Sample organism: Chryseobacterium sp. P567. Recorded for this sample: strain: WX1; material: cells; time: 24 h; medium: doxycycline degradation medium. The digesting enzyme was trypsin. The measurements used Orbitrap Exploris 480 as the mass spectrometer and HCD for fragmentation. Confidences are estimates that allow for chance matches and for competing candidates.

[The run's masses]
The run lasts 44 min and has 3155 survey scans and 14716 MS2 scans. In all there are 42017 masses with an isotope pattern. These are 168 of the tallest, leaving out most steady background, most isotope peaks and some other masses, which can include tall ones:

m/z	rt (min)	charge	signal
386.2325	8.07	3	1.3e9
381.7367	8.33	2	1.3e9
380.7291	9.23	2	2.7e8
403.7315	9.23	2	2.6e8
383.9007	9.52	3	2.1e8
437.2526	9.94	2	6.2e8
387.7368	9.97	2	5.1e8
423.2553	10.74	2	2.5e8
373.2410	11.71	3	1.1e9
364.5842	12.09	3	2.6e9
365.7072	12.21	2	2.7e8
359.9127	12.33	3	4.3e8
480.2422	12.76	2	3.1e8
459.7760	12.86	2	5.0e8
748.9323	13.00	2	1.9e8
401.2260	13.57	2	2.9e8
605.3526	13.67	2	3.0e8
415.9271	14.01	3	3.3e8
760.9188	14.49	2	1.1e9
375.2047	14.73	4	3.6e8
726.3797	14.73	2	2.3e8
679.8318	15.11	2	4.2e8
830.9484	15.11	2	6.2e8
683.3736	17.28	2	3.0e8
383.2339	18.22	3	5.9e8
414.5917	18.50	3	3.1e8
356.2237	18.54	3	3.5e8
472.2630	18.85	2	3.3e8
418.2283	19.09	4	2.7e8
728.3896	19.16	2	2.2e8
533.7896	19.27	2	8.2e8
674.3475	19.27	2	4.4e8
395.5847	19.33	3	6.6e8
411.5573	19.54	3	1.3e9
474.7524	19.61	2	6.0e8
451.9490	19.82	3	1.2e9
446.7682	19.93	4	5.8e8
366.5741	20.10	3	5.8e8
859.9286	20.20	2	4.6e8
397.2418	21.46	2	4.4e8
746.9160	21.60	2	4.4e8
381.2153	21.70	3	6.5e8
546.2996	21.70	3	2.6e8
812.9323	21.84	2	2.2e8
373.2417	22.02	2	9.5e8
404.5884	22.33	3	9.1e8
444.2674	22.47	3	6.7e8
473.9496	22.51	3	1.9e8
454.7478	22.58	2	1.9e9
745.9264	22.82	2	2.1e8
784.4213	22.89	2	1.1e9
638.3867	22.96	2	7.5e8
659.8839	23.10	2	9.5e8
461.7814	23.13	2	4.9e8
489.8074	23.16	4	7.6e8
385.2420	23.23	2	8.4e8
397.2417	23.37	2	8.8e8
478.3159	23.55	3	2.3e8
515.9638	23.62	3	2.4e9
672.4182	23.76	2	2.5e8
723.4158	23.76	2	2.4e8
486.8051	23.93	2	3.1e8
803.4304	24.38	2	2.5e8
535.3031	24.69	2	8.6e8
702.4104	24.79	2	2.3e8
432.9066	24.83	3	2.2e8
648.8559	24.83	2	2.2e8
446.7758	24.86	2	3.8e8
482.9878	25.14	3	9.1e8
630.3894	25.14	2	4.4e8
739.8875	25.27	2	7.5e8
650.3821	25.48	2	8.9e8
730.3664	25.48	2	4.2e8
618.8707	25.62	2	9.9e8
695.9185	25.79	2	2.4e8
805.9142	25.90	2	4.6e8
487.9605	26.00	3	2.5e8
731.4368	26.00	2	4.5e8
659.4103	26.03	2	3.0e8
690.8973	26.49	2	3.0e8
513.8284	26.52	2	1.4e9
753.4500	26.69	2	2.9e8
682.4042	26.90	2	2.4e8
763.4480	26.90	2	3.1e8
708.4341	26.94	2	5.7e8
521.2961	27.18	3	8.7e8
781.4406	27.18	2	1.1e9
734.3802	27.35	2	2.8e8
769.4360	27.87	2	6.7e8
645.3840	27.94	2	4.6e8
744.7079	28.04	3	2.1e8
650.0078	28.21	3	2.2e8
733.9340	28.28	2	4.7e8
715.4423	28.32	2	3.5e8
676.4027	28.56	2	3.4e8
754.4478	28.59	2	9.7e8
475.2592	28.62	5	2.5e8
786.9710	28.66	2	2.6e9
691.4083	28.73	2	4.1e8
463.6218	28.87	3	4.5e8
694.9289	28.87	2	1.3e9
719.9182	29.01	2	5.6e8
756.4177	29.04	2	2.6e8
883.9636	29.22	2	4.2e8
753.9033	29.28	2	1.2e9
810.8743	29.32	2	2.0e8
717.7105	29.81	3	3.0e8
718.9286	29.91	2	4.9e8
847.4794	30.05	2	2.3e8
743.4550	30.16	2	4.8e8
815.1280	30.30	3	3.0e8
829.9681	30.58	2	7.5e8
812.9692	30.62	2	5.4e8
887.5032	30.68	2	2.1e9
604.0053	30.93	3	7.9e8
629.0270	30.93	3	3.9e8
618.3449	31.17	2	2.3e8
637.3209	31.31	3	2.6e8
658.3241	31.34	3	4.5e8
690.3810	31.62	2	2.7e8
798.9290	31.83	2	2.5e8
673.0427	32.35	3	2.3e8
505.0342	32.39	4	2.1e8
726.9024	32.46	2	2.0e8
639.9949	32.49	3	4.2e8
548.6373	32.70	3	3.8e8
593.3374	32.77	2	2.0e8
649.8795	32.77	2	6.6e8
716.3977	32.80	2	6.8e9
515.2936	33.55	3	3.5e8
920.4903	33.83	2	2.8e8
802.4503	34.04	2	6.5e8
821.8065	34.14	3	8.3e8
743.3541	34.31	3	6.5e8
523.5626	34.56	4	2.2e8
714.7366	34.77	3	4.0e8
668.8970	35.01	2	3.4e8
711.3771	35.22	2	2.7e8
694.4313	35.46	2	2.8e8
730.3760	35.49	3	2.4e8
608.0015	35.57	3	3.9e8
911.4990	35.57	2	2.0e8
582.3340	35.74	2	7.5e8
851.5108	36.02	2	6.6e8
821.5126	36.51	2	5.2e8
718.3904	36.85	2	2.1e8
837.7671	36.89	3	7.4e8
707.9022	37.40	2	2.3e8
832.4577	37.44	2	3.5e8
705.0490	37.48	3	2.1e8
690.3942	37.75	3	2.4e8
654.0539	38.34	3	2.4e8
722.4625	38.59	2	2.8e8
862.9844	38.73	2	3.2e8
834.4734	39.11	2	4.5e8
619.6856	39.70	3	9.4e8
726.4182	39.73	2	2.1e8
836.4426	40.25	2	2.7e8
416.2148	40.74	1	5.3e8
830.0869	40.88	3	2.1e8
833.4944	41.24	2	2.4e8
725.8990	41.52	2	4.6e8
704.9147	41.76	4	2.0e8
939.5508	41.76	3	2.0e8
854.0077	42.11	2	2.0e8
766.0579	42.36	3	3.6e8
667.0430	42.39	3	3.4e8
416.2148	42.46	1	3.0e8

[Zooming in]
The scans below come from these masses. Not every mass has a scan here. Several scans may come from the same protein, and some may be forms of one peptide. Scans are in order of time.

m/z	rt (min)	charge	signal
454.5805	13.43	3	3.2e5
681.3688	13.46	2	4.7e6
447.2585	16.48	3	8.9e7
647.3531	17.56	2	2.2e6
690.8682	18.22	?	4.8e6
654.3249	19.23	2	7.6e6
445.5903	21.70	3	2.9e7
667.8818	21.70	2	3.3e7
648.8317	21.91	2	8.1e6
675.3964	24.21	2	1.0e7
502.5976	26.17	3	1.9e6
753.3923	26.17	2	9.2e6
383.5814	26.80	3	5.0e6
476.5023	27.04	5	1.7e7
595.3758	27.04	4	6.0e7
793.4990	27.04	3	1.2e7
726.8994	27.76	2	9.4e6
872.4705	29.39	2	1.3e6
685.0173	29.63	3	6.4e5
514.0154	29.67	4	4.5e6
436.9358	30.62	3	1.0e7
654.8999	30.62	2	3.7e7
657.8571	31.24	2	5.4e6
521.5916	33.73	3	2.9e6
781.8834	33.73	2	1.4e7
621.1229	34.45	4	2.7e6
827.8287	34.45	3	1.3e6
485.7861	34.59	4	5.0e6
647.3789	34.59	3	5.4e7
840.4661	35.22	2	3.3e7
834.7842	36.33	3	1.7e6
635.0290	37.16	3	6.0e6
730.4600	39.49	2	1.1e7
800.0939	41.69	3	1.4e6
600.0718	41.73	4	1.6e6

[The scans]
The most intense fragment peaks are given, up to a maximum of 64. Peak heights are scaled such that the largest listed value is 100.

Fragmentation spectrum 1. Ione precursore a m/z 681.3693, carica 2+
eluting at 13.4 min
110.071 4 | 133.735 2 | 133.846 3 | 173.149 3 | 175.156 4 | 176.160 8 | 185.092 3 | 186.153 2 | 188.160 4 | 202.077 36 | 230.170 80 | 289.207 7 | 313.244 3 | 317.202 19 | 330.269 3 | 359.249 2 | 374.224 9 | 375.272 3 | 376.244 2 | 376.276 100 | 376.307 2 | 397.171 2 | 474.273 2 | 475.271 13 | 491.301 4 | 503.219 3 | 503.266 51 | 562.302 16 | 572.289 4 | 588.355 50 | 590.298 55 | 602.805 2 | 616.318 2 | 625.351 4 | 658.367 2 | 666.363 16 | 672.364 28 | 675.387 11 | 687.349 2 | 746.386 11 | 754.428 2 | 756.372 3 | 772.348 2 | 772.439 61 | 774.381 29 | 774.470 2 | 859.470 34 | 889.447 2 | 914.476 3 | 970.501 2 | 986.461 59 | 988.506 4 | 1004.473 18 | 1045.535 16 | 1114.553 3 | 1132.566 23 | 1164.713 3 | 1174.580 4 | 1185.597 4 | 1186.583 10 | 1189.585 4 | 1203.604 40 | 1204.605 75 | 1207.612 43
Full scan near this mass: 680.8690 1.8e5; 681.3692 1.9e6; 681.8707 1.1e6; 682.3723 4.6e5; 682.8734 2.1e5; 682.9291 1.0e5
Best hit: [TMT6plex]-SGESPSPDK[TMT6plex]
Assignment confidence: near certain, 99%
Peak annotations: y1 = 376.276, intact tag = 230.170, y5 = 772.439, b8 = 986.461, b4 = 590.298, b3 = 503.266, y3 = 588.355, y6 = 859.470, b6 = 774.381, prec-H2O^2+ = 672.364, b1 = 317.202, a4 = 562.302, y8 = 1045.535, a3 = 475.271, a6 = 746.386, y4 = 675.387, b2 = 374.224, a1 = 289.207, y7 = 988.506, y2 = 491.301, b4-H2O = 572.289, internal SP = 185.092, b6-H2O = 756.372, b5 = 687.349, y7-H2O = 970.501, y2-NH3 = 474.273, internal PSPD = 397.171, y5-H2O = 754.428, y1-NH3 = 359.249

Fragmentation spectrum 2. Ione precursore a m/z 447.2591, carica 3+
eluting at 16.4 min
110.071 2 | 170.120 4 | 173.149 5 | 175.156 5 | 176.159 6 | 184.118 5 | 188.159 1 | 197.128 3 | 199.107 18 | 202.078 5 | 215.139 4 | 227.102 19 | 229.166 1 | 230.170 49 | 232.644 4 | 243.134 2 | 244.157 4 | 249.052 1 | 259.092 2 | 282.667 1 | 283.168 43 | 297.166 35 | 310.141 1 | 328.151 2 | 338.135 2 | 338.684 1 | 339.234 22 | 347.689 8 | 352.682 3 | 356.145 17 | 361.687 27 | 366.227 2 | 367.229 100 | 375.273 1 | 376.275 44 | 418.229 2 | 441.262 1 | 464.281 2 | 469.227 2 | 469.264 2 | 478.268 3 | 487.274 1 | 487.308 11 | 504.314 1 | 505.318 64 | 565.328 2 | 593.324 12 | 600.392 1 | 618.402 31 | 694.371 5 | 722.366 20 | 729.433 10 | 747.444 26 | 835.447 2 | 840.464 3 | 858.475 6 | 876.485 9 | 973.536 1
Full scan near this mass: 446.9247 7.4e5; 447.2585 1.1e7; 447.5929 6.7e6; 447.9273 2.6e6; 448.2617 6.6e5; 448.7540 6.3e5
Best hit: [TMT6plex]-HPEELEK[TMT6plex]
Assignment confidence: near certain, 99%
Peak annotations: b1 = 367.229, y2 = 505.318, intact tag = 230.170, y1 = 376.275, b3^2+ = 297.166, y3 = 618.402, b4^2+ = 361.687, y4 = 747.444, a1 = 339.234, b4 = 722.366, internal PE = 227.102, internal PE-CO = 199.107, internal PEE = 356.145, b3 = 593.324, y2-H2O = 487.308, y4-H2O = 729.433, y5 = 876.485, y5-H2O = 858.475, b1^2+ = 184.118, a4 = 694.371, internal EL-CO = 215.139, y2-H2O^2+ = 244.157, b2^2+ = 232.644, y6-H2O^2+ = 478.268, b4-H2O^2+ = 352.682, b5^2+ = 418.229, H immonium = 110.071, a3 = 565.328, internal PEEL = 469.227, internal EE = 259.092, internal PEE-H2O = 338.135, b5 = 835.447, b2 = 464.281, internal EL = 243.134, y3-H2O = 600.392, y6^2+ = 487.274, y6 = 973.536

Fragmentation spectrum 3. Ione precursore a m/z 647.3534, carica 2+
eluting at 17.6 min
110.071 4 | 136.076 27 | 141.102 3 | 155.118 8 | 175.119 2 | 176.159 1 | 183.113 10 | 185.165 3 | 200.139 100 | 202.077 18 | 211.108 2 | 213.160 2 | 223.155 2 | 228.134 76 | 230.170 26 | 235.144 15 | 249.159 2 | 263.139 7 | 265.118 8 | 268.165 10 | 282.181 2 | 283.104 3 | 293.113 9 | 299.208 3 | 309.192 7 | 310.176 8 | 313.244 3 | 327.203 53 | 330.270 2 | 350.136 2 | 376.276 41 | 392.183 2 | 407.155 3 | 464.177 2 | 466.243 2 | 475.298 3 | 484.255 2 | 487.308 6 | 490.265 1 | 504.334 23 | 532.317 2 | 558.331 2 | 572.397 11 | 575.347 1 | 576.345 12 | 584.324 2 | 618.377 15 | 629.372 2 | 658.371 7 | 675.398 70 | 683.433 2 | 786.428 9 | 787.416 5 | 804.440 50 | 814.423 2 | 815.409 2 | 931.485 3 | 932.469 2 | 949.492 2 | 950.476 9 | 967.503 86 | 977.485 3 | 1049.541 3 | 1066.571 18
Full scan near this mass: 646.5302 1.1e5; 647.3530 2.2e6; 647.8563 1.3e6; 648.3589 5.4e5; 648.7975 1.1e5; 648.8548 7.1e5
Best hit: NLVYEGNQK[TMT6plex]
Assignment confidence: near certain, 99%
Peak annotations: a2 = 200.139, y6 = 967.503, b2 = 228.134, y4 = 675.398, b3 = 327.203, y5 = 804.440, y1 = 376.276, Y immonium = 136.076, intact tag = 230.170, y2 = 504.334, y7 = 1066.571, internal VY-CO = 235.144, y3 = 618.377, y6-NH3 = 950.476, internal YE = 293.113, y5-H2O = 786.428, internal YE-CO = 265.118, b3-NH3 = 310.176, b3-H2O = 309.192, y4-NH3 = 658.371, internal VY = 263.139, y2-NH3 = 487.308, y5-NH3 = 787.416, a3 = 299.208, internal LV-CO = 185.165, y7-NH3 = 1049.541, internal LV = 213.160, b2-NH3 = 211.108, internal YEGN = 464.177, y6^2+ = 484.255, internal VYE = 392.183, internal YEG = 350.136, y6-H2O = 949.492, b4 = 490.265

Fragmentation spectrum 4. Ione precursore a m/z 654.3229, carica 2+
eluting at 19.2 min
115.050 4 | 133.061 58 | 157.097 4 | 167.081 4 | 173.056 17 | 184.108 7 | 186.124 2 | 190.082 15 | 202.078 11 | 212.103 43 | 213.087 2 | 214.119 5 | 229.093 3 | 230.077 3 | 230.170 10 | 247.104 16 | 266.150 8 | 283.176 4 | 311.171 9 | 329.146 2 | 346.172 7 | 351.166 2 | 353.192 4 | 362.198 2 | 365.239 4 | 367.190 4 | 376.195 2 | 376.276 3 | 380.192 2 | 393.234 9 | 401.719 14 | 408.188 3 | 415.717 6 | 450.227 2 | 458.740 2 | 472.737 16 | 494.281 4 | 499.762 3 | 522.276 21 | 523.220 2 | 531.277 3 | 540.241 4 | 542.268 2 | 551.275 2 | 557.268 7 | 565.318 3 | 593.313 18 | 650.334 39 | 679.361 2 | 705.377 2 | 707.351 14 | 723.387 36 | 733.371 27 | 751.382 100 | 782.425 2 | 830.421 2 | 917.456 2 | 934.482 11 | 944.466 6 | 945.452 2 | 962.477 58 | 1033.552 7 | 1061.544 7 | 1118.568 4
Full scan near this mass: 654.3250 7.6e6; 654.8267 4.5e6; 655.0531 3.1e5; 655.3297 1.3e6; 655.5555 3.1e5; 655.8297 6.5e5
Best hit: [TMT6plex]-YEAGTPNVGGN
Assignment confidence: near certain, 99%
Peak annotations: b5 = 751.382, y1 = 133.061, b7 = 962.477, internal PN = 212.103, b4 = 650.334, a5 = 723.387, b5-H2O = 733.371, b2 = 522.276, b3 = 593.313, y2-NH3 = 173.056, y3 = 247.104, y2 = 190.082, a7 = 934.482, intact tag = 230.170, b1 = 393.234, internal PNV = 311.171, a8 = 1033.552, internal PN-CO = 184.108, y4 = 346.172, y6 = 557.268, b8 = 1061.544, b7-H2O = 944.466, internal NV = 214.119, y6-NH3 = 540.241, a1 = 365.239, y1-H2O = 115.050, a2 = 494.281, b9 = 1118.568, internal VG = 157.097, y3-NH3 = 230.077, a3 = 565.318, y3-H2O = 229.093, internal NV-CO = 186.124, b7-NH3 = 945.452, y4-NH3 = 329.146, b6-H2O = 830.421

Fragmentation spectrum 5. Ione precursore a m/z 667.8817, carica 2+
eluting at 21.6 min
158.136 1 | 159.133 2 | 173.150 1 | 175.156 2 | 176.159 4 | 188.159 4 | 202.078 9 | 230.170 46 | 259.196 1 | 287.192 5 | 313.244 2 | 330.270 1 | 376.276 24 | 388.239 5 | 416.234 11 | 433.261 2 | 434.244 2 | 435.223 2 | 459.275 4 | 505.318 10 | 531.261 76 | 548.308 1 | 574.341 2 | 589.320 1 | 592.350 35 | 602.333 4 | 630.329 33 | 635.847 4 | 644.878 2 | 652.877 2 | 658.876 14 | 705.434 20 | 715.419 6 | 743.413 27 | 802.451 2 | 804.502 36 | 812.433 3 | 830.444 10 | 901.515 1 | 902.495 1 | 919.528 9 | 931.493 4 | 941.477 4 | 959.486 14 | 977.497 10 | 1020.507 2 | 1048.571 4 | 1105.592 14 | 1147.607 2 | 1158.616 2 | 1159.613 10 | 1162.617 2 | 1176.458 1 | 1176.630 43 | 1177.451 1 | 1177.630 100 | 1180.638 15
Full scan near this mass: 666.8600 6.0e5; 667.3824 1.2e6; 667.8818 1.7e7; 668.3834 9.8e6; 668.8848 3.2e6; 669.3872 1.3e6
Best hit: [TMT6plex]-GEDVISEK[TMT6plex]
Assignment confidence: near certain, 99%
Peak annotations: b3 = 531.261, intact tag = 230.170, y5 = 804.502, y3 = 592.350, b4 = 630.329, b5 = 743.413, y1 = 376.276, y4 = 705.434, b7 = 959.486, prec-H2O^2+ = 658.876, b2 = 416.234, b6 = 830.444, y2 = 505.318, y6 = 919.528, a5 = 715.419, b1 = 287.192, a2 = 388.239, y7 = 1048.571, a7 = 931.493, a4 = 602.333, b7-H2O = 941.477, b6-H2O = 812.433, a6 = 802.451, y3-H2O = 574.341, a1 = 259.196, y6-H2O = 901.515, y6-NH3 = 902.495

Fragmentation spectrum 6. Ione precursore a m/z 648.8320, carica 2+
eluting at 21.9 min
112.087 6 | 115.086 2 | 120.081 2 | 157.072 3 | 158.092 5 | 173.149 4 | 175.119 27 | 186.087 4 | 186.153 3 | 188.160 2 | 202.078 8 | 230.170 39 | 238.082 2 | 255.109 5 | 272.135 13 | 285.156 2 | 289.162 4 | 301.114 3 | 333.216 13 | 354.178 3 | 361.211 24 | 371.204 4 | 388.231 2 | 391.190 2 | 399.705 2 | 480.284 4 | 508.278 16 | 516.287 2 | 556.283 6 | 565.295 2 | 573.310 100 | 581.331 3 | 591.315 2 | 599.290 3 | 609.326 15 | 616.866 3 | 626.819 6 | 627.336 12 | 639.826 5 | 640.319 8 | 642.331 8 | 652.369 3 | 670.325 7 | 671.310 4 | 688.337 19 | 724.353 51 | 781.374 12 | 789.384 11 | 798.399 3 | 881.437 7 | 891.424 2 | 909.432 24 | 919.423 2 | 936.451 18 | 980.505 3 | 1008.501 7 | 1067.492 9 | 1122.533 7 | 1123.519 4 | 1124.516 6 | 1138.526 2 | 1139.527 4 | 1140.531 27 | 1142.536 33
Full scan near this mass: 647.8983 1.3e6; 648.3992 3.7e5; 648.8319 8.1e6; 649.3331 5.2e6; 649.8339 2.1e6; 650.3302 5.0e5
Best hit: [TMT6plex]-MFTN[Deamidated]GQVNR
Assignment confidence: near certain, 99%
Peak annotations: y5 = 573.310, b4 = 724.353, intact tag = 230.170, y1 = 175.119, b6 = 909.432, b1 = 361.211, y6 = 688.337, y8 = 936.451, b2 = 508.278, b3 = 609.326, y2-NH3 = 272.135, a1 = 333.216, b5 = 781.374, y7 = 789.384, prec-NH3^2+ = 640.319, b7 = 1008.501, a6 = 881.437, y5-NH3 = 556.283, R-NH3 immonium = 112.087, y1-NH3 = 158.092, prec-H2O^2+ = 639.826, a2 = 480.284, y6-NH3 = 671.310, y2 = 289.162, y3-NH3 = 371.204, internal GQ = 186.087, a7 = 980.505, internal N[Deamidated]GQ = 301.114, a3 = 581.331, F immonium = 120.081, b3-H2O = 591.315, y4 = 516.287, y3 = 388.231, internal GQV = 285.156, y8-NH3 = 919.423, b6-H2O = 891.424

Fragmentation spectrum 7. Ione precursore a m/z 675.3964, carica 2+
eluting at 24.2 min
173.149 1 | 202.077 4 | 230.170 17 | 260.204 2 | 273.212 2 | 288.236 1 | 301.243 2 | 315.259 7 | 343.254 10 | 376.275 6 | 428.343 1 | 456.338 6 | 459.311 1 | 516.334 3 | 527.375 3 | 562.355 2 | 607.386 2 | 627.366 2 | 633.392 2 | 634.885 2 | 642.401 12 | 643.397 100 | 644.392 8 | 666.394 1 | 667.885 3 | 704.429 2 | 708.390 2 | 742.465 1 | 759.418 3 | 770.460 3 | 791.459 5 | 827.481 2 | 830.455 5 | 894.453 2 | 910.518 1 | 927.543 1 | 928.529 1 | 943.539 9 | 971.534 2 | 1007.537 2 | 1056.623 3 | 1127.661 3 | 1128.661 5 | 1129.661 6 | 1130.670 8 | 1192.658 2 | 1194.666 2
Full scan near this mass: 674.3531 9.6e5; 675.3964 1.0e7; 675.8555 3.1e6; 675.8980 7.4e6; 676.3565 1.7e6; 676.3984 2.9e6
Best hit: [TMT6plex]-ILADQGM[Oxidation]K[TMT6plex]
Assignment confidence: near certain, 99%
Peak annotations: prec-CH4SO^2+ = 643.397, intact tag = 230.170, b4 = 642.401, b1 = 343.254, y7-CH4SO = 943.539, y4-CH4SO = 644.392, a1 = 315.259, b2 = 456.338, y1 = 376.275, y6-CH4SO = 830.455, y5-CH4SO = 759.418, b3 = 527.375, y3-CH4SO = 516.334, b5 = 770.460, y7 = 1007.537, y4 = 708.390, b6 = 827.481, y6 = 894.453, a5 = 742.465, prec-H2O^2+ = 666.394, a2 = 428.343, y2-CH4SO = 459.311, b7-CH4SO = 910.518

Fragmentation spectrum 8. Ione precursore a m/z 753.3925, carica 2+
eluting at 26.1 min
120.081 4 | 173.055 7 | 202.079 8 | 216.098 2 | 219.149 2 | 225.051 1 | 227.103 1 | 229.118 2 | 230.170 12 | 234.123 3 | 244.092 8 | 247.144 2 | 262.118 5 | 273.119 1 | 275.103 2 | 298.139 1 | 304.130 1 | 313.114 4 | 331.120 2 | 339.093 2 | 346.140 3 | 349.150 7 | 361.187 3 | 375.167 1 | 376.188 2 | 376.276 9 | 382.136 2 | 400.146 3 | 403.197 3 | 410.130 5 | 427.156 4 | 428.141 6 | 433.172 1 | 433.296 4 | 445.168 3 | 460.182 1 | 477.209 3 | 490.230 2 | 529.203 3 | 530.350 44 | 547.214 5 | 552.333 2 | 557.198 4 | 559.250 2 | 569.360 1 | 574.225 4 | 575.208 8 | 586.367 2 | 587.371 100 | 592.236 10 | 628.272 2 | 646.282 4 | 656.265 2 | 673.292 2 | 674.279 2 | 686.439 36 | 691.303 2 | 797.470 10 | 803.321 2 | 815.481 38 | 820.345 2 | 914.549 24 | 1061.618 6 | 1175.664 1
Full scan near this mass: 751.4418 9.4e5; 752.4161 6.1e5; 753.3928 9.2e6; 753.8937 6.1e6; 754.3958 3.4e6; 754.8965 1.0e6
Best hit: DGASNFVEVGPGK[TMT6plex]
Assignment confidence: near certain, 99%
Peak annotations: y4 = 587.371, y3 = 530.350, y6 = 815.481, y5 = 686.439, y7 = 914.549, intact tag = 230.170, b6 = 592.236, y6-H2O = 797.470, y1 = 376.276, b6-NH3 = 575.208, b3 = 244.092, internal SNF = 349.150, b2 = 173.055, b5-NH3 = 428.141, y8 = 1061.618, internal NF = 262.118, b4-H2O = 313.114, F immonium = 120.081, y2 = 433.296, b5-H2O = 427.156, b6-H2O = 574.225, internal NFV = 361.187, internal NF-CO = 234.123, b5 = 445.168, b7-NH3 = 674.279, b4 = 331.120, internal FV-CO = 219.149, internal VE = 229.118, a3 = 216.098, b8 = 820.345, internal FV = 247.144, b7-H2O = 673.292, b8-NH3 = 803.321, b7 = 691.303, internal FVE = 376.188, internal NFVE = 490.230, y4-H2O = 569.360, internal ASN = 273.119, y9 = 1175.664

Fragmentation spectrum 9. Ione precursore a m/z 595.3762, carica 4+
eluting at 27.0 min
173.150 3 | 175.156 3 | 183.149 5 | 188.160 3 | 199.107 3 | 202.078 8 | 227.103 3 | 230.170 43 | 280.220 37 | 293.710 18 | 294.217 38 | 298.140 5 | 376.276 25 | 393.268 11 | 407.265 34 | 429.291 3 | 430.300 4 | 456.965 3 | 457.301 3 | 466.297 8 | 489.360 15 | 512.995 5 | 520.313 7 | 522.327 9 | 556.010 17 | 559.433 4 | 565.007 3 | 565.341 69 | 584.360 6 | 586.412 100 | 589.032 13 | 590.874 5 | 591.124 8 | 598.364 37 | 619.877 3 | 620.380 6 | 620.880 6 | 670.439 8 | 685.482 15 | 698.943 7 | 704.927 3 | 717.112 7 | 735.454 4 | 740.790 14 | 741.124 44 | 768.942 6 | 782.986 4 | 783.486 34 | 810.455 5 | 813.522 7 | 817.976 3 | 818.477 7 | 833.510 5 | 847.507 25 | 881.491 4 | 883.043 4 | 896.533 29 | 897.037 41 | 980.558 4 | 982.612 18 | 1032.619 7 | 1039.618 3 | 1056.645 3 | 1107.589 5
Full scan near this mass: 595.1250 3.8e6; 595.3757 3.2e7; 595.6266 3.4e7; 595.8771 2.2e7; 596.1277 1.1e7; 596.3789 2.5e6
Best hit: [TMT6plex]-K[TMT6plex]PEPEK[TMT6plex]PAEVPLK[TMT6plex]
Assignment confidence: near certain, 99%
Peak annotations: y3 = 586.412, b9^3+ = 565.341, intact tag = 230.170, b10^2+ = 897.037, b1^2+ = 294.217, b10^3+ = 598.364, y10^2+ = 783.486, b3^2+ = 407.265, y12^2+ = 896.533, b9^2+ = 847.507, y1 = 376.276, y7 = 982.612, y3^2+ = 293.710, y4 = 685.482, y2 = 489.360, b8^3+ = 522.327, b6^3+ = 466.297, prec-NH3^4+ = 591.124, y8^2+ = 670.439, b5^2+ = 520.313, b3 = 813.522, b6^2+ = 698.943, internal PEK[TMT6plex] = 584.360, internal PAE = 298.140, internal PEPEK[TMT6plex] = 810.455, prec-H2O^4+ = 590.874, internal PEK[TMT6plex]PAE = 881.491, b8^2+ = 782.986, a1 = 559.433, internal PE = 227.103, b5 = 1039.618, internal PE-CO = 199.107

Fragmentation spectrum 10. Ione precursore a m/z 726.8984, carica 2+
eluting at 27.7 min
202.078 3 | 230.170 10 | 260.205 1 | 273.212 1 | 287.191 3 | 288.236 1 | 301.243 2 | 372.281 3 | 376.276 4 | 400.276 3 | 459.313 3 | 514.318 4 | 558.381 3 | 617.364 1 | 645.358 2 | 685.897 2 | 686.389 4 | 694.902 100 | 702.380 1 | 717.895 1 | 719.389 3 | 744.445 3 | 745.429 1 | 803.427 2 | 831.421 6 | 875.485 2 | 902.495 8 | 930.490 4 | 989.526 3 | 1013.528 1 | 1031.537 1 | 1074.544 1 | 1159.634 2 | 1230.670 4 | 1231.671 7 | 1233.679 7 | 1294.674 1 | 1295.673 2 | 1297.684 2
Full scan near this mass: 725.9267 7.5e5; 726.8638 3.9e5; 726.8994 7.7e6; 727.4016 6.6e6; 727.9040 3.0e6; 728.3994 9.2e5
Best hit: [TMT6plex]-GLNMGEVM[Oxidation]K[TMT6plex]
Assignment confidence: very likely, 90%
Peak annotations: prec-CH4SO^2+ = 694.902, intact tag = 230.170, a7 = 902.495, b6 = 831.421, b3 = 514.318, y1 = 376.276, b7 = 930.490, y5-CH4SO = 744.445, y2-CH4SO = 459.313, b1 = 287.191, b2 = 400.276, y3-CH4SO = 558.381, y7-CH4SO = 989.526, a2 = 372.281, b4 = 645.358, y6-CH4SO = 875.485, a6 = 803.427, b8-CH4SO = 1013.528, b5 = 702.380, a4 = 617.364, prec-H2O^2+ = 717.895

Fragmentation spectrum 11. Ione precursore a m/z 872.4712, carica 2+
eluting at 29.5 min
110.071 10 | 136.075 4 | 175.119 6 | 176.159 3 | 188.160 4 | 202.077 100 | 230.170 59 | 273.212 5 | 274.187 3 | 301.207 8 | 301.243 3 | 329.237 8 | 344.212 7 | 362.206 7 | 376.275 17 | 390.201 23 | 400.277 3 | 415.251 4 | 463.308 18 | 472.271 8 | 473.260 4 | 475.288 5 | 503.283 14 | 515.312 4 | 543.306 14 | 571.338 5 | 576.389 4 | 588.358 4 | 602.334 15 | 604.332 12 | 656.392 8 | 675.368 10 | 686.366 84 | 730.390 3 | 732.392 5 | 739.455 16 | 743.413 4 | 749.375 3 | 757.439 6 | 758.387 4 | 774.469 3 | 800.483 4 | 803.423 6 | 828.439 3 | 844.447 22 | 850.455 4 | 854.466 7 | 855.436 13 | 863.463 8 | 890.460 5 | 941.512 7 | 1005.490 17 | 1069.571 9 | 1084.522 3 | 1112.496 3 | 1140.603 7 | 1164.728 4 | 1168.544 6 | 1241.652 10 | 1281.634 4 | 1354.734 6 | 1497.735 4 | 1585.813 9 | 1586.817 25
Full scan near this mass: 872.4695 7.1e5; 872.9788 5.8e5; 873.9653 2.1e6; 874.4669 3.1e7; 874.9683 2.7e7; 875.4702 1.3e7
Best hit: [TMT6plex]-C[Carbamidomethyl]ITAGASDYISK[TMT6plex]
Assignment confidence: near certain, 99%
Peak annotations: intact tag = 230.170, b1 = 390.201, y2 = 463.308, y1 = 376.275, b8 = 1005.490, y4 = 739.455, b2 = 503.283, b3 = 604.332, y10 = 1241.652, b4 = 675.368, y8 = 1069.571, prec-H2O^2+ = 863.463, a1 = 362.206, y9 = 1140.603, y6 = 941.512, y11 = 1354.734, b9 = 1168.544, b6 = 803.423, a2 = 475.288, b5 = 732.392, b7 = 890.460, Y immonium = 136.075, y3 = 576.389, b10 = 1281.634

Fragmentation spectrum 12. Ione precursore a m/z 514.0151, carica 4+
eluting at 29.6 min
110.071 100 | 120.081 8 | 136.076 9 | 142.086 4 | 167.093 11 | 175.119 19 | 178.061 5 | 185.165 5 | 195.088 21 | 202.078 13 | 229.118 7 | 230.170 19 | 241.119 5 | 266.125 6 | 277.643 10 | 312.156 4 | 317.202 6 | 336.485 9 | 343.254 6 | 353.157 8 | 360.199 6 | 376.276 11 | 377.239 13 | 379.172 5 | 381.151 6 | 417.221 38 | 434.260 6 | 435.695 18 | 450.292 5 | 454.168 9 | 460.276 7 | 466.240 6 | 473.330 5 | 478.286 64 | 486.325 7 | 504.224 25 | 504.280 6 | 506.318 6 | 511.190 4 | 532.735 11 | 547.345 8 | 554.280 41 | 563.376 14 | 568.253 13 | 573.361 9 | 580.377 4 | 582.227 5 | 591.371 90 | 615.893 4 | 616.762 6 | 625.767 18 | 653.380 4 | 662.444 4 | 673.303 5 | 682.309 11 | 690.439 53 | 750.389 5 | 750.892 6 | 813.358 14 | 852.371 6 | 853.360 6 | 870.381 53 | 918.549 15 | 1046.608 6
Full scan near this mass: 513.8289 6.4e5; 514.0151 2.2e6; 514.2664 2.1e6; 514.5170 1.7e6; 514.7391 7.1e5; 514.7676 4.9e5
Best hit: [TMT6plex]-FTIVLDAGHGGSDHGANR
Assignment confidence: near certain, 99%
Peak annotations: H immonium = 110.071, b3 = 591.371, b2 = 478.286, b4 = 690.439, y9 = 870.381, y5 = 554.280, y4 = 417.221, y10^2+ = 504.224, internal GH = 195.088, y1 = 175.119, intact tag = 230.170, y13^2+ = 625.767, y9^2+ = 435.695, b6 = 918.549, a3 = 563.376, y8 = 813.358, b1 = 377.239, y12^2+ = 568.253, y14^2+ = 682.309, internal GH-CO = 167.093, y11^2+ = 532.735, y5^2+ = 277.643, b3-H2O = 573.361, y10^3+ = 336.485, F immonium = 120.081, b2-H2O = 460.276, internal LD = 229.118, y13-H2O^2+ = 616.762, internal AGH = 266.125, b8 = 1046.608, b13^2+ isotope = 750.892, y3 = 360.199, internal DAGH = 381.151, y9-H2O = 852.371, y9-NH3 = 853.360, a2 = 450.292, b13^2+ = 750.389, y14-H2O^2+ = 673.303, y12^3+ = 379.172, a4 = 662.444

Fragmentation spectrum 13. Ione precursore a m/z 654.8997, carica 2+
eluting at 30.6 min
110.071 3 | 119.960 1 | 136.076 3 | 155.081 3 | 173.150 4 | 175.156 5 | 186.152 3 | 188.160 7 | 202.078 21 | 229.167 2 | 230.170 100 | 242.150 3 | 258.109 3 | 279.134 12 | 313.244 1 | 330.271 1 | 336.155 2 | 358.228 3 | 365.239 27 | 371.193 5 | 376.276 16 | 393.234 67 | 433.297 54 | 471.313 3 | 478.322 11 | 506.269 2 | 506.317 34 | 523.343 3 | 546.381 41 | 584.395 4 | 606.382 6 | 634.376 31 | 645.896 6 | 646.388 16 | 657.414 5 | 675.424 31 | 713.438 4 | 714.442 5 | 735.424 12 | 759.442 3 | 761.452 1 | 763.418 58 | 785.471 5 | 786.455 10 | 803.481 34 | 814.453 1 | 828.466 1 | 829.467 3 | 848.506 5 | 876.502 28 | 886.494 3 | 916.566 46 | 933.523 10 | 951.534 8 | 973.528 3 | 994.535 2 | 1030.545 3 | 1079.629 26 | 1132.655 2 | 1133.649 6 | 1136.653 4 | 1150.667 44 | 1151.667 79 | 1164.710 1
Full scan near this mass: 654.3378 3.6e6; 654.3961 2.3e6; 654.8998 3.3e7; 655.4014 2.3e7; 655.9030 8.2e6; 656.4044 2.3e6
Best hit: [TMT6plex]-YLQEIGK[TMT6plex]
Assignment confidence: near certain, 98%
Peak annotations: intact tag = 230.170, b1 = 393.234, b4 = 763.418, y2 = 433.297, y6 = 916.566, y3 = 546.381, y5 = 803.481, b2 = 506.317, y4 = 675.424, b3 = 634.376, b5 = 876.502, a1 = 365.239, y1 = 376.276, prec-NH3^2+ = 646.388, a4 = 735.424, a2 = 478.322, y5-NH3 = 786.455, b6 = 933.523, prec-H2O^2+ = 645.896, a3 = 606.382, a5 = 848.506, y5-H2O = 785.471, y4-H2O = 657.414, internal LQE = 371.193, internal LQ = 242.150, Y immonium = 136.076, internal QE = 258.109

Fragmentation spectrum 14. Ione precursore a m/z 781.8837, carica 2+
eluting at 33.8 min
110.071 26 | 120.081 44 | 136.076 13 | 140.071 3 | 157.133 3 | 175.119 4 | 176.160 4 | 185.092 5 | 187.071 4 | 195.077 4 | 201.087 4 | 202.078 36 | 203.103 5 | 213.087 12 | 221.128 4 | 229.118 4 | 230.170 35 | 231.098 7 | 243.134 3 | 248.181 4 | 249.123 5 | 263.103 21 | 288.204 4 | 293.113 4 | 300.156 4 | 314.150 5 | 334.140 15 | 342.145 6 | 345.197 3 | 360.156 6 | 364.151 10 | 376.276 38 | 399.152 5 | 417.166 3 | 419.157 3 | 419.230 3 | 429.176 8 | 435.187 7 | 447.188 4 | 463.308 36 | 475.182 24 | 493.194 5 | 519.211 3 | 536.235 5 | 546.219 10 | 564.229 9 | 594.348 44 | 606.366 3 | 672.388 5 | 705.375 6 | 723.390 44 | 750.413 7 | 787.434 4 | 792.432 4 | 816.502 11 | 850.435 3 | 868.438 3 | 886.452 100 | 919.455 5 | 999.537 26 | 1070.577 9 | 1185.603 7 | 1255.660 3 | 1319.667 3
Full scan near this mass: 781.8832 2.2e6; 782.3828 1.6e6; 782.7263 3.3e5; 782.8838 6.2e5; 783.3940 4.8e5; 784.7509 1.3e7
Best hit: ETFDAIYEMSK[TMT6plex]
Assignment confidence: near certain, 99%
Peak annotations: y5 = 886.452, y3 = 594.348, F immonium = 120.081, y4 = 723.390, y1 = 376.276, y2 = 463.308, intact tag = 230.170, y6 = 999.537, b4-H2O = 475.182, internal FD = 263.103, internal FDA = 334.140, Y immonium = 136.076, b2-H2O = 213.087, b5-H2O = 546.219, internal TFD = 364.151, y7 = 1070.577, b5 = 564.229, internal TFDA = 435.187, b2 = 231.098, y8 = 1185.603, b3-H2O = 360.156, y4-H2O = 705.375, internal TF = 249.123, a2 = 203.103, b4 = 493.194, a5 = 536.235, internal TF-CO = 221.128, internal DA = 187.071, internal YE = 293.113, internal DAI = 300.156, y5-H2O = 868.438

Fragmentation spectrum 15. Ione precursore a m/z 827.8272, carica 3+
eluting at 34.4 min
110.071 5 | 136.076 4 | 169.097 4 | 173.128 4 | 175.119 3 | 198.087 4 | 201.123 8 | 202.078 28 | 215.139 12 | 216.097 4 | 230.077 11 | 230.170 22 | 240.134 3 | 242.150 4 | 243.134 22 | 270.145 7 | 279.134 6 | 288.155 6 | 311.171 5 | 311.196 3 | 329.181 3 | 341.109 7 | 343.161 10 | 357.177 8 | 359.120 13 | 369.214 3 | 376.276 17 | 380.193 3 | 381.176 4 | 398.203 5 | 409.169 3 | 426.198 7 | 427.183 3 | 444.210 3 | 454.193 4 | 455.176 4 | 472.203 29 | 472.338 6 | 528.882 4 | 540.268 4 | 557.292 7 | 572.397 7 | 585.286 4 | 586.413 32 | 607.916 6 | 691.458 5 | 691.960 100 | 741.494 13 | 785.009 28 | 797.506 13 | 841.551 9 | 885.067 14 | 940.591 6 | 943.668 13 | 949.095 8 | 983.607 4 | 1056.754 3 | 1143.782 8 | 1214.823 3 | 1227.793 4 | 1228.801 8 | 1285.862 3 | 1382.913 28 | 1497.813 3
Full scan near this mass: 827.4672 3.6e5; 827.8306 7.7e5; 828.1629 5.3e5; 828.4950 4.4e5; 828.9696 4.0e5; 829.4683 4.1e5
Best hit: IENDIQSISVPAASIK[TMT6plex]PIK[TMT6plex]
Assignment confidence: near certain, 99%
Peak annotations: y9^2+ = 691.960, y3 = 586.413, b4 = 472.203, y11^2+ = 785.009, y9 = 1382.913, intact tag = 230.170, b2 = 243.134, y1 = 376.276, y13^2+ = 885.067, y4 = 943.668, internal PAASIK[TMT6plex] = 797.506, internal END = 359.120, y10^2+ = 741.494, a2 = 215.139, internal ND = 230.077, internal NDI = 343.161, y12^2+ = 841.551, y6 = 1143.782, internal SI = 201.123, y14^2+ = 949.095, b3 = 357.177, y6^2+ = 572.397, internal END-H2O = 341.109, a5 = 557.292, internal SIS-H2O = 270.145, y7^2+ = 607.916, internal SIS = 288.155, y14-NH3^2+ = 940.591, y4^2+ = 472.338, internal QS-H2O = 198.087, internal IQ = 242.150, internal SI-CO = 173.128, b4-H2O = 454.193, b4-NH3 = 455.176, internal PA = 169.097, internal QS = 216.097, y5^2+ = 528.882, b5 = 585.286, a3 = 329.181, internal PAA = 240.134, a4 = 444.210, y5 = 1056.754, y7 = 1214.823, y8 = 1285.862

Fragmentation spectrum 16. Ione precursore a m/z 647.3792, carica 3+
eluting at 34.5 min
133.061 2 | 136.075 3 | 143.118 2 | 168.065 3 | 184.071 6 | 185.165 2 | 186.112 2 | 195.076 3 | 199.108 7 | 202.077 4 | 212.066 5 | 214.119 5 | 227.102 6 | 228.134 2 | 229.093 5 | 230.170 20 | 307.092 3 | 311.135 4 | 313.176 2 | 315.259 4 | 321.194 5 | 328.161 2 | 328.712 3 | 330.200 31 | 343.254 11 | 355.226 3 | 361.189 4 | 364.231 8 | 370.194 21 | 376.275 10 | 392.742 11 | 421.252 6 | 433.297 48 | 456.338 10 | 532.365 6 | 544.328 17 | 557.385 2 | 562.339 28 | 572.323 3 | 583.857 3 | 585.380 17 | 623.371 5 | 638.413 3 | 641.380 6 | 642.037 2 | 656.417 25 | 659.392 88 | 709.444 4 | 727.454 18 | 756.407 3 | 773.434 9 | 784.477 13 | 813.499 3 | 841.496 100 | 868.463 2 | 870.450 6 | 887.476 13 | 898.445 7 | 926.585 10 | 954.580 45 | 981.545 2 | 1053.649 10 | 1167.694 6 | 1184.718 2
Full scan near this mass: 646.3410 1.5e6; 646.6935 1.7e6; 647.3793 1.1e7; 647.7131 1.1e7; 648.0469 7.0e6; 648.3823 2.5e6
Best hit: [TMT6plex]-IIEAAGGLVNNPEGK[TMT6plex]
Assignment confidence: near certain, 99%
Peak annotations: b7 = 841.496, y4 = 659.392, y2 = 433.297, b8 = 954.580, y4^2+ = 330.200, y3 = 562.339, b4 = 656.417, intact tag = 230.170, b5 = 727.454, y3-H2O = 544.328, b3 = 585.380, b6 = 784.477, y6 = 887.476, b1 = 343.254, a8 = 926.585, y1 = 376.275, b2 = 456.338, b9 = 1053.649, y5 = 773.434, internal PE-CO = 199.108, prec-H2O^3+ = 641.380, internal PE = 227.102, b10 = 1167.694, y6-NH3 = 870.450, y4-H2O^2+ = 321.194, internal NN = 229.093, internal VN = 214.119, a1 = 315.259, b5-H2O = 709.444, y5-NH3 = 756.407, b4-H2O = 638.413, a7 = 813.499, internal VNN = 328.161, internal GGL = 228.134, a3 = 557.385

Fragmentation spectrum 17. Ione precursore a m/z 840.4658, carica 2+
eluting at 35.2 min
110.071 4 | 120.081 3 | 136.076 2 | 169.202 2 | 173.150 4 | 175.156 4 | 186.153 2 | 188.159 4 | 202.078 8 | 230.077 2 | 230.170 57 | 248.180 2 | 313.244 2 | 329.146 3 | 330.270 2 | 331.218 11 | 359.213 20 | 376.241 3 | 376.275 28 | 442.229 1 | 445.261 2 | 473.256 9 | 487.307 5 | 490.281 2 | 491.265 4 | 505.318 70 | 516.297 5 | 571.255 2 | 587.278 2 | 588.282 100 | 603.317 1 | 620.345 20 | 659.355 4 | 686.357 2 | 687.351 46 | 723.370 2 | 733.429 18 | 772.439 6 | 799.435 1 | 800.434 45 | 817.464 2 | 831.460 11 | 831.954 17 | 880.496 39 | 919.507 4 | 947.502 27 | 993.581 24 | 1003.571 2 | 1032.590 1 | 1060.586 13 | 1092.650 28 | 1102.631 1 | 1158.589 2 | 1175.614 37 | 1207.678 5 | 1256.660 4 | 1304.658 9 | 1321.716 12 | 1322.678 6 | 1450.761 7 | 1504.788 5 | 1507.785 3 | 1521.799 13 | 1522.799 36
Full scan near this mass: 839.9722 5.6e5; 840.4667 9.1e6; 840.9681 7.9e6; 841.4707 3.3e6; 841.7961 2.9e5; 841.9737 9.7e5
Best hit: [TMT6plex]-ENDVIFLDEK[TMT6plex]
Assignment confidence: near certain, 99%
Peak annotations: b3 = 588.282, y2 = 505.318, intact tag = 230.170, b4 = 687.351, b5 = 800.434, y5 = 880.496, b8 = 1175.614, y1 = 376.275, y7 = 1092.650, b6 = 947.502, y6 = 993.581, y3 = 620.345, b1 = 359.213, y4 = 733.429, prec-NH3^2+ = 831.954, b7 = 1060.586, y9 = 1321.716, prec-H2O^2+ = 831.460, a1 = 331.218, b9 = 1304.658, b2 = 473.256, a5 = 772.439, y8 = 1207.678, y2-H2O = 487.307, a6 = 919.507, a4 = 659.355, internal NDV = 329.146, F immonium = 120.081, a2 = 445.261, b8-NH3 = 1158.589, b3-NH3 = 571.255, internal ND = 230.077, internal NDVI = 442.229, a7 = 1032.590, y3-NH3 = 603.317

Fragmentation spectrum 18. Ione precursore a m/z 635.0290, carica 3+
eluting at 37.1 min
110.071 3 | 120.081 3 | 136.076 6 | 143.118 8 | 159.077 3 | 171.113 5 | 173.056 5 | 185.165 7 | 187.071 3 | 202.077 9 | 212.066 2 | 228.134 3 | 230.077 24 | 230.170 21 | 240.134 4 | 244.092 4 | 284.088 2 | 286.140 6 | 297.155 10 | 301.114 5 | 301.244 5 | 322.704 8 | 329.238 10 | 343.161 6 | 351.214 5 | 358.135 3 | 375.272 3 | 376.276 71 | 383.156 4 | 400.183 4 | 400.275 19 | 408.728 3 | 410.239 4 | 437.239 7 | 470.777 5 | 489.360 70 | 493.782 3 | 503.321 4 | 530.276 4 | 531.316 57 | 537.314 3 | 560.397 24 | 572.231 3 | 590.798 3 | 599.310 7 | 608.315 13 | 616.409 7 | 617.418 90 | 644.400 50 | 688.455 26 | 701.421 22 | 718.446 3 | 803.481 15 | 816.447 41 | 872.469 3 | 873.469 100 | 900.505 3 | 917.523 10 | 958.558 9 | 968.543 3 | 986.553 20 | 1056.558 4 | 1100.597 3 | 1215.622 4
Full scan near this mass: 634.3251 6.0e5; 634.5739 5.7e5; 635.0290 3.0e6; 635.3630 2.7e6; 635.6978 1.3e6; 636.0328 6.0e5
Best hit: [TMT6plex]-VAMLGDGLNDAGALK[TMT6plex]
Assignment confidence: near certain, 99%
Peak annotations: b7 = 873.469, y4 = 617.418, y1 = 376.276, y2 = 489.360, b3 = 531.316, b4 = 644.400, b6 = 816.447, y5 = 688.455, internal ND = 230.077, y3 = 560.397, b5 = 701.421, intact tag = 230.170, b8 = 986.553, b2 = 400.275, y6 = 803.481, b1 = 329.238, y7 = 917.523, a8 = 958.558, internal LG-CO = 143.118, a4 = 616.409, internal LND = 343.161, internal LGD = 286.140, internal GD = 173.056, internal LG = 171.113, internal NDA = 301.114, a1 = 301.244, internal DGLN = 400.183, internal DAG = 244.092, b10 = 1215.622, a3 = 503.321, b8-H2O = 968.543, b9 = 1100.597, internal NDAG = 358.135, internal LN = 228.134, y7-NH3 = 900.505, internal DA = 187.071, internal DA-CO = 159.077

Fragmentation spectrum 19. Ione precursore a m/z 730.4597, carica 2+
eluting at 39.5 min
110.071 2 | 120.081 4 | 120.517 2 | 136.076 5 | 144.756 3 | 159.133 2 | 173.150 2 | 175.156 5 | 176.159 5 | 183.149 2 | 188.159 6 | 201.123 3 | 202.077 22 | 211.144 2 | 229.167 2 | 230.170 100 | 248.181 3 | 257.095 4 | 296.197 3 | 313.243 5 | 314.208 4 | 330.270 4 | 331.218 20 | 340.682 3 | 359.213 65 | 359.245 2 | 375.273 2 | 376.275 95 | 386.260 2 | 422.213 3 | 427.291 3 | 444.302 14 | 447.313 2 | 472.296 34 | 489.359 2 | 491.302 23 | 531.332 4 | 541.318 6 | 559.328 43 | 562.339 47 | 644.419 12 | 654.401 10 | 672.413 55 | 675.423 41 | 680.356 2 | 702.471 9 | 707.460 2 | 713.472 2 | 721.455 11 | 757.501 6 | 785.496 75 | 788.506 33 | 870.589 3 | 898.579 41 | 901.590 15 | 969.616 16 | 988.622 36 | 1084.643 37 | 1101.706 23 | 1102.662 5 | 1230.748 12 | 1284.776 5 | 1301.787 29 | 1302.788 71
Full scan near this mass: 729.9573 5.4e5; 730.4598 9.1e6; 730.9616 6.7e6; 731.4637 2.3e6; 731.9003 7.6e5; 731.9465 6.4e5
Best hit: [TMT6plex]-ELSILLDAK[TMT6plex]
Assignment confidence: likely, 75%
Peak annotations: intact tag = 230.170, y1 = 376.275, b5 = 785.496, b1 = 359.213, b4 = 672.413, y3 = 562.339, b3 = 559.328, b6 = 898.579, y4 = 675.423, b8 = 1084.643, y7 = 988.622, b2 = 472.296, y5 = 788.506, y8 = 1101.706, a1 = 331.218, y6 = 901.590, a2 = 444.302, a4 = 644.419, prec-H2O^2+ = 721.455, b4-H2O = 654.401, a5 = 757.501, b3-H2O = 541.318, internal LSI = 314.208, a3 = 531.332, internal LS = 201.123, a6 = 870.589, internal LSI-H2O = 296.197, internal LSIL = 427.291, y2 = 447.313, y1-NH3 = 359.245

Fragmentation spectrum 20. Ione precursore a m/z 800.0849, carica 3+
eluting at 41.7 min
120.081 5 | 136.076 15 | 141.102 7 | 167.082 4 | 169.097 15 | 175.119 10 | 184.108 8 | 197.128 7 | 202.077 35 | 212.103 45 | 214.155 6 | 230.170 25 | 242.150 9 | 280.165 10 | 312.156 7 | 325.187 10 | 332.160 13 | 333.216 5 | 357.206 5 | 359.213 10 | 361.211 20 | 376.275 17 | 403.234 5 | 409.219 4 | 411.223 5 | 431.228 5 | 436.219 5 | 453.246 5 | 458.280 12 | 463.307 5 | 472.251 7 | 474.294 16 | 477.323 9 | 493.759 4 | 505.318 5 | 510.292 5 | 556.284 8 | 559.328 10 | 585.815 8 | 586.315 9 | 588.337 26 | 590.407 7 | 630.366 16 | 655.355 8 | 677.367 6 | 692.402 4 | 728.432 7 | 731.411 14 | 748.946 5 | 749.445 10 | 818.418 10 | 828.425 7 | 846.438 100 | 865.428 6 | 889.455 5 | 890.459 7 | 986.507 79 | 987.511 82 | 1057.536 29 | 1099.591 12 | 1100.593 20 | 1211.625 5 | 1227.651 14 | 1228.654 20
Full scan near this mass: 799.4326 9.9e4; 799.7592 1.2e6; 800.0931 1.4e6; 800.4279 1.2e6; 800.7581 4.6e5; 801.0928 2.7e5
Best hit: [TMT6plex]-EVTATDPNIQ[Deamidated]LPAYVFAYR
Assignment confidence: toss-up, 60%
Close rivals: [TMT6plex]-EVTATDPNIQLPAYVFAYR as its M+1 isotope - long shot, 25%
Peak annotations for the leading candidate: b6 = 846.438, y8 isotope = 987.511, y8 = 986.507, internal PN = 212.103, b8 = 1057.536, intact tag = 230.170, b4 = 630.366, internal PA = 169.097, Y immonium = 136.076, b5 = 731.411, internal PAY = 332.160, y9 = 1099.591, b2 = 458.280, b3 = 559.328, internal PNI = 325.187, b1 = 359.213, y1 = 175.119, y6 = 818.418, y5 = 655.355, internal PN-CO = 184.108, y4 = 556.284, internal PA-CO = 141.102, b6-H2O = 828.425, F immonium = 120.081, internal PAYV = 431.228, internal Q[Deamidated]LPA = 411.223, y7 = 889.455, y8^2+ = 493.759, y3 = 409.219

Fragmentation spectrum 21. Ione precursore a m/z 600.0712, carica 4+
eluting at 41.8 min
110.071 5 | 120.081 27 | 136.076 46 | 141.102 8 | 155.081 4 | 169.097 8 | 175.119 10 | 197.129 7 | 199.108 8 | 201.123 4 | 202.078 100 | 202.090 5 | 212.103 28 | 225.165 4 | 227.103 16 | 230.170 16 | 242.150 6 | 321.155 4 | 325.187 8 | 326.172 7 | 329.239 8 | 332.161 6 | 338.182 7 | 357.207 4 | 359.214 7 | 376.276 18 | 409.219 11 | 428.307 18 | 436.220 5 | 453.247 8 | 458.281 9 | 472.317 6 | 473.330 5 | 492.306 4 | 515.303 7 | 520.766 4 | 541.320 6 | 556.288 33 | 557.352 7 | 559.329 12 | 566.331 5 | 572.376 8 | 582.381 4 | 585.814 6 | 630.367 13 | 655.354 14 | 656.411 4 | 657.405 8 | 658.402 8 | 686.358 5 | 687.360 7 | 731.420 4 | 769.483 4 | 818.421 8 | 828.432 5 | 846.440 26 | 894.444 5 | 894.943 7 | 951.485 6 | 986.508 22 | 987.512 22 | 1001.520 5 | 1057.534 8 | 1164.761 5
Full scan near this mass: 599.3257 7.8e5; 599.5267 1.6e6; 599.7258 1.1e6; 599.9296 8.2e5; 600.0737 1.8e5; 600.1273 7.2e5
Best hit: [TMT6plex]-EVTATDPNIQLPAYVFAYR
Assignment confidence: near certain, 99%
Peak annotations: Y immonium = 136.076, y4 = 556.288, F immonium = 120.081, b6 = 846.440, y8 isotope = 987.512, y8 = 986.508, intact tag = 230.170, y5 = 655.354, b4 = 630.367, b3 = 559.329, y3 = 409.219, y1 = 175.119, b2 = 458.281, y6 = 818.421, internal PNIQ = 453.247, internal PNI = 325.187, b8 = 1057.534, b1 = 359.214, y2 = 338.182, b3-H2O = 541.320, internal PAY = 332.161, b6-H2O = 828.432, internal PNIQL = 566.331, b5 = 731.420, y2-NH3 = 321.155

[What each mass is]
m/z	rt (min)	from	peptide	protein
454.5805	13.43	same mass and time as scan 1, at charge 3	[TMT6plex]-SGESPSPDK[TMT6plex]	rpoD
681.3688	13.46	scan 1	[TMT6plex]-SGESPSPDK[TMT6plex]	rpoD
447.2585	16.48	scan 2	[TMT6plex]-HPEELEK[TMT6plex]	NUDIX domain-containing protein (A0A411DIT4)
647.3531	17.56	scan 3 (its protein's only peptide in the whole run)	NLVYEGNQK[TMT6plex]	Tetratricopeptide repeat protein (A0A411DJ16) (rests on one peptide)
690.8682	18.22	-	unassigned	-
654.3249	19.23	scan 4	[TMT6plex]-YEAGTPNVGGN	Cysteine desulfurase (A0AAD0YXX3)
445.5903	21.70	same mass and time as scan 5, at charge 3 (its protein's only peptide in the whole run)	[TMT6plex]-GEDVISEK[TMT6plex]	DNA-binding protein (A0A0N0ZV13) (rests on one peptide)
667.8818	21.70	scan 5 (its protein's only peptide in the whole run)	[TMT6plex]-GEDVISEK[TMT6plex]	DNA-binding protein (A0A0N0ZV13) (rests on one peptide)
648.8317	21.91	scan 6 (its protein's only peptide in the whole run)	[TMT6plex]-MFTN[Deamidated]GQVNR	T9SS C-terminal target domain-containing protein (A0AAD1DUL3) (rests on one peptide)
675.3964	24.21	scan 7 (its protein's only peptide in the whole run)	[TMT6plex]-ILADQGM[Oxidation]K[TMT6plex]	GNAT family N-acetyltransferase (A0AAD0YS47) (rests on one peptide)
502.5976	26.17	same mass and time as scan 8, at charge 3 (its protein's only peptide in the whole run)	DGASNFVEVGPGK[TMT6plex]	Malonyl CoA-acyl carrier protein transacylase (A0A0N0ZTL9) (rests on one peptide)
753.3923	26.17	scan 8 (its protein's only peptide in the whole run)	DGASNFVEVGPGK[TMT6plex]	Malonyl CoA-acyl carrier protein transacylase (A0A0N0ZTL9) (rests on one peptide)
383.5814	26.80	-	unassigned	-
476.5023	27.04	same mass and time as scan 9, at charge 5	[TMT6plex]-K[TMT6plex]PEPEK[TMT6plex]PAEVPLK[TMT6plex]	N-acetylmuramoyl-L-alanine amidase (A0A411DU74)
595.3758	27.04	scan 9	[TMT6plex]-K[TMT6plex]PEPEK[TMT6plex]PAEVPLK[TMT6plex]	N-acetylmuramoyl-L-alanine amidase (A0A411DU74)
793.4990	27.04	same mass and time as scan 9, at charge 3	[TMT6plex]-K[TMT6plex]PEPEK[TMT6plex]PAEVPLK[TMT6plex]	N-acetylmuramoyl-L-alanine amidase (A0A411DU74)
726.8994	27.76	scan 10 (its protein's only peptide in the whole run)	[TMT6plex]-GLNMGEVM[Oxidation]K[TMT6plex]	50S ribosomal protein L27 (A0AAD0YY96) (rests on one peptide)
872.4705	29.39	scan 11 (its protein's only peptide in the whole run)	[TMT6plex]-C[Carbamidomethyl]ITAGASDYISK[TMT6plex]	histidine kinase (A0AAD1DUP2) (rests on one peptide)
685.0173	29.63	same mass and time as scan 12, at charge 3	[TMT6plex]-FTIVLDAGHGGSDHGANR	N-acetylmuramoyl-L-alanine amidase (A0A411DU74)
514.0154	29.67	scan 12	[TMT6plex]-FTIVLDAGHGGSDHGANR	N-acetylmuramoyl-L-alanine amidase (A0A411DU74)
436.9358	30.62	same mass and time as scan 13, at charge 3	[TMT6plex]-YLQEIGK[TMT6plex]	rpoD
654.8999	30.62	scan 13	[TMT6plex]-YLQEIGK[TMT6plex]	rpoD
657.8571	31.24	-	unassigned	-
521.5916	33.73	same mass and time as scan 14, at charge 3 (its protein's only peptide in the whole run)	ETFDAIYEMSK[TMT6plex]	3-hydroxybutyryl-CoA dehydrogenase (A0A411DMF8) (rests on one peptide)
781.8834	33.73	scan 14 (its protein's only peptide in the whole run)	ETFDAIYEMSK[TMT6plex]	3-hydroxybutyryl-CoA dehydrogenase (A0A411DMF8) (rests on one peptide)
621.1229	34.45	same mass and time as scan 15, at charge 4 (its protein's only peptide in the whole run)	IENDIQSISVPAASIK[TMT6plex]PIK[TMT6plex]	Uncharacterized protein (A0A411DT48) (rests on one peptide)
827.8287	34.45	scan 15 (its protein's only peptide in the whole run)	IENDIQSISVPAASIK[TMT6plex]PIK[TMT6plex]	Uncharacterized protein (A0A411DT48) (rests on one peptide)
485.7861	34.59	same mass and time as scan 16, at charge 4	[TMT6plex]-IIEAAGGLVNNPEGK[TMT6plex]	NUDIX domain-containing protein (A0A411DIT4)
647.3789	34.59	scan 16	[TMT6plex]-IIEAAGGLVNNPEGK[TMT6plex]	NUDIX domain-containing protein (A0A411DIT4)
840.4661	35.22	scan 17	[TMT6plex]-ENDVIFLDEK[TMT6plex]	N-acetylmuramoyl-L-alanine amidase (A0A411DU74)
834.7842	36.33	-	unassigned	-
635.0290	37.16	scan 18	[TMT6plex]-VAMLGDGLNDAGALK[TMT6plex]	HAD family hydrolase (A0A411DP57)
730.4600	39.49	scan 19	[TMT6plex]-ELSILLDAK[TMT6plex] (uncertain)	-
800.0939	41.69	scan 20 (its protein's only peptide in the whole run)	[TMT6plex]-EVTATDPNIQ[Deamidated]LPAYVFAYR (uncertain)	Insulinase family protein (A0A411DQ58) (rests on one peptide)
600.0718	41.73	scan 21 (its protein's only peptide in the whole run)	[TMT6plex]-EVTATDPNIQLPAYVFAYR	Insulinase family protein (A0A411DQ58) (rests on one peptide)

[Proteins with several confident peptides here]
- Scans 1 and 13: 2 peptides of RpoD (rpoD, Q5ICN6, Chryseobacterium indologenes). These scans cover residues 21-27 and 200-208 of its 288 residues.
- Scans 2 and 16: 2 peptides of NUDIX domain-containing protein (EU348_03555, A0A411DIT4, Chryseobacterium indologenes). These scans cover residues 16-22 and 67-81 of its 202 residues.
- Scans 9, 12 and 17: 3 peptides of N-acetylmuramoyl-L-alanine amidase (EU348_12515, A0A411DU74, Chryseobacterium indologenes). These scans cover residues 13-30, 126-135 and 255-267 of its 414 residues.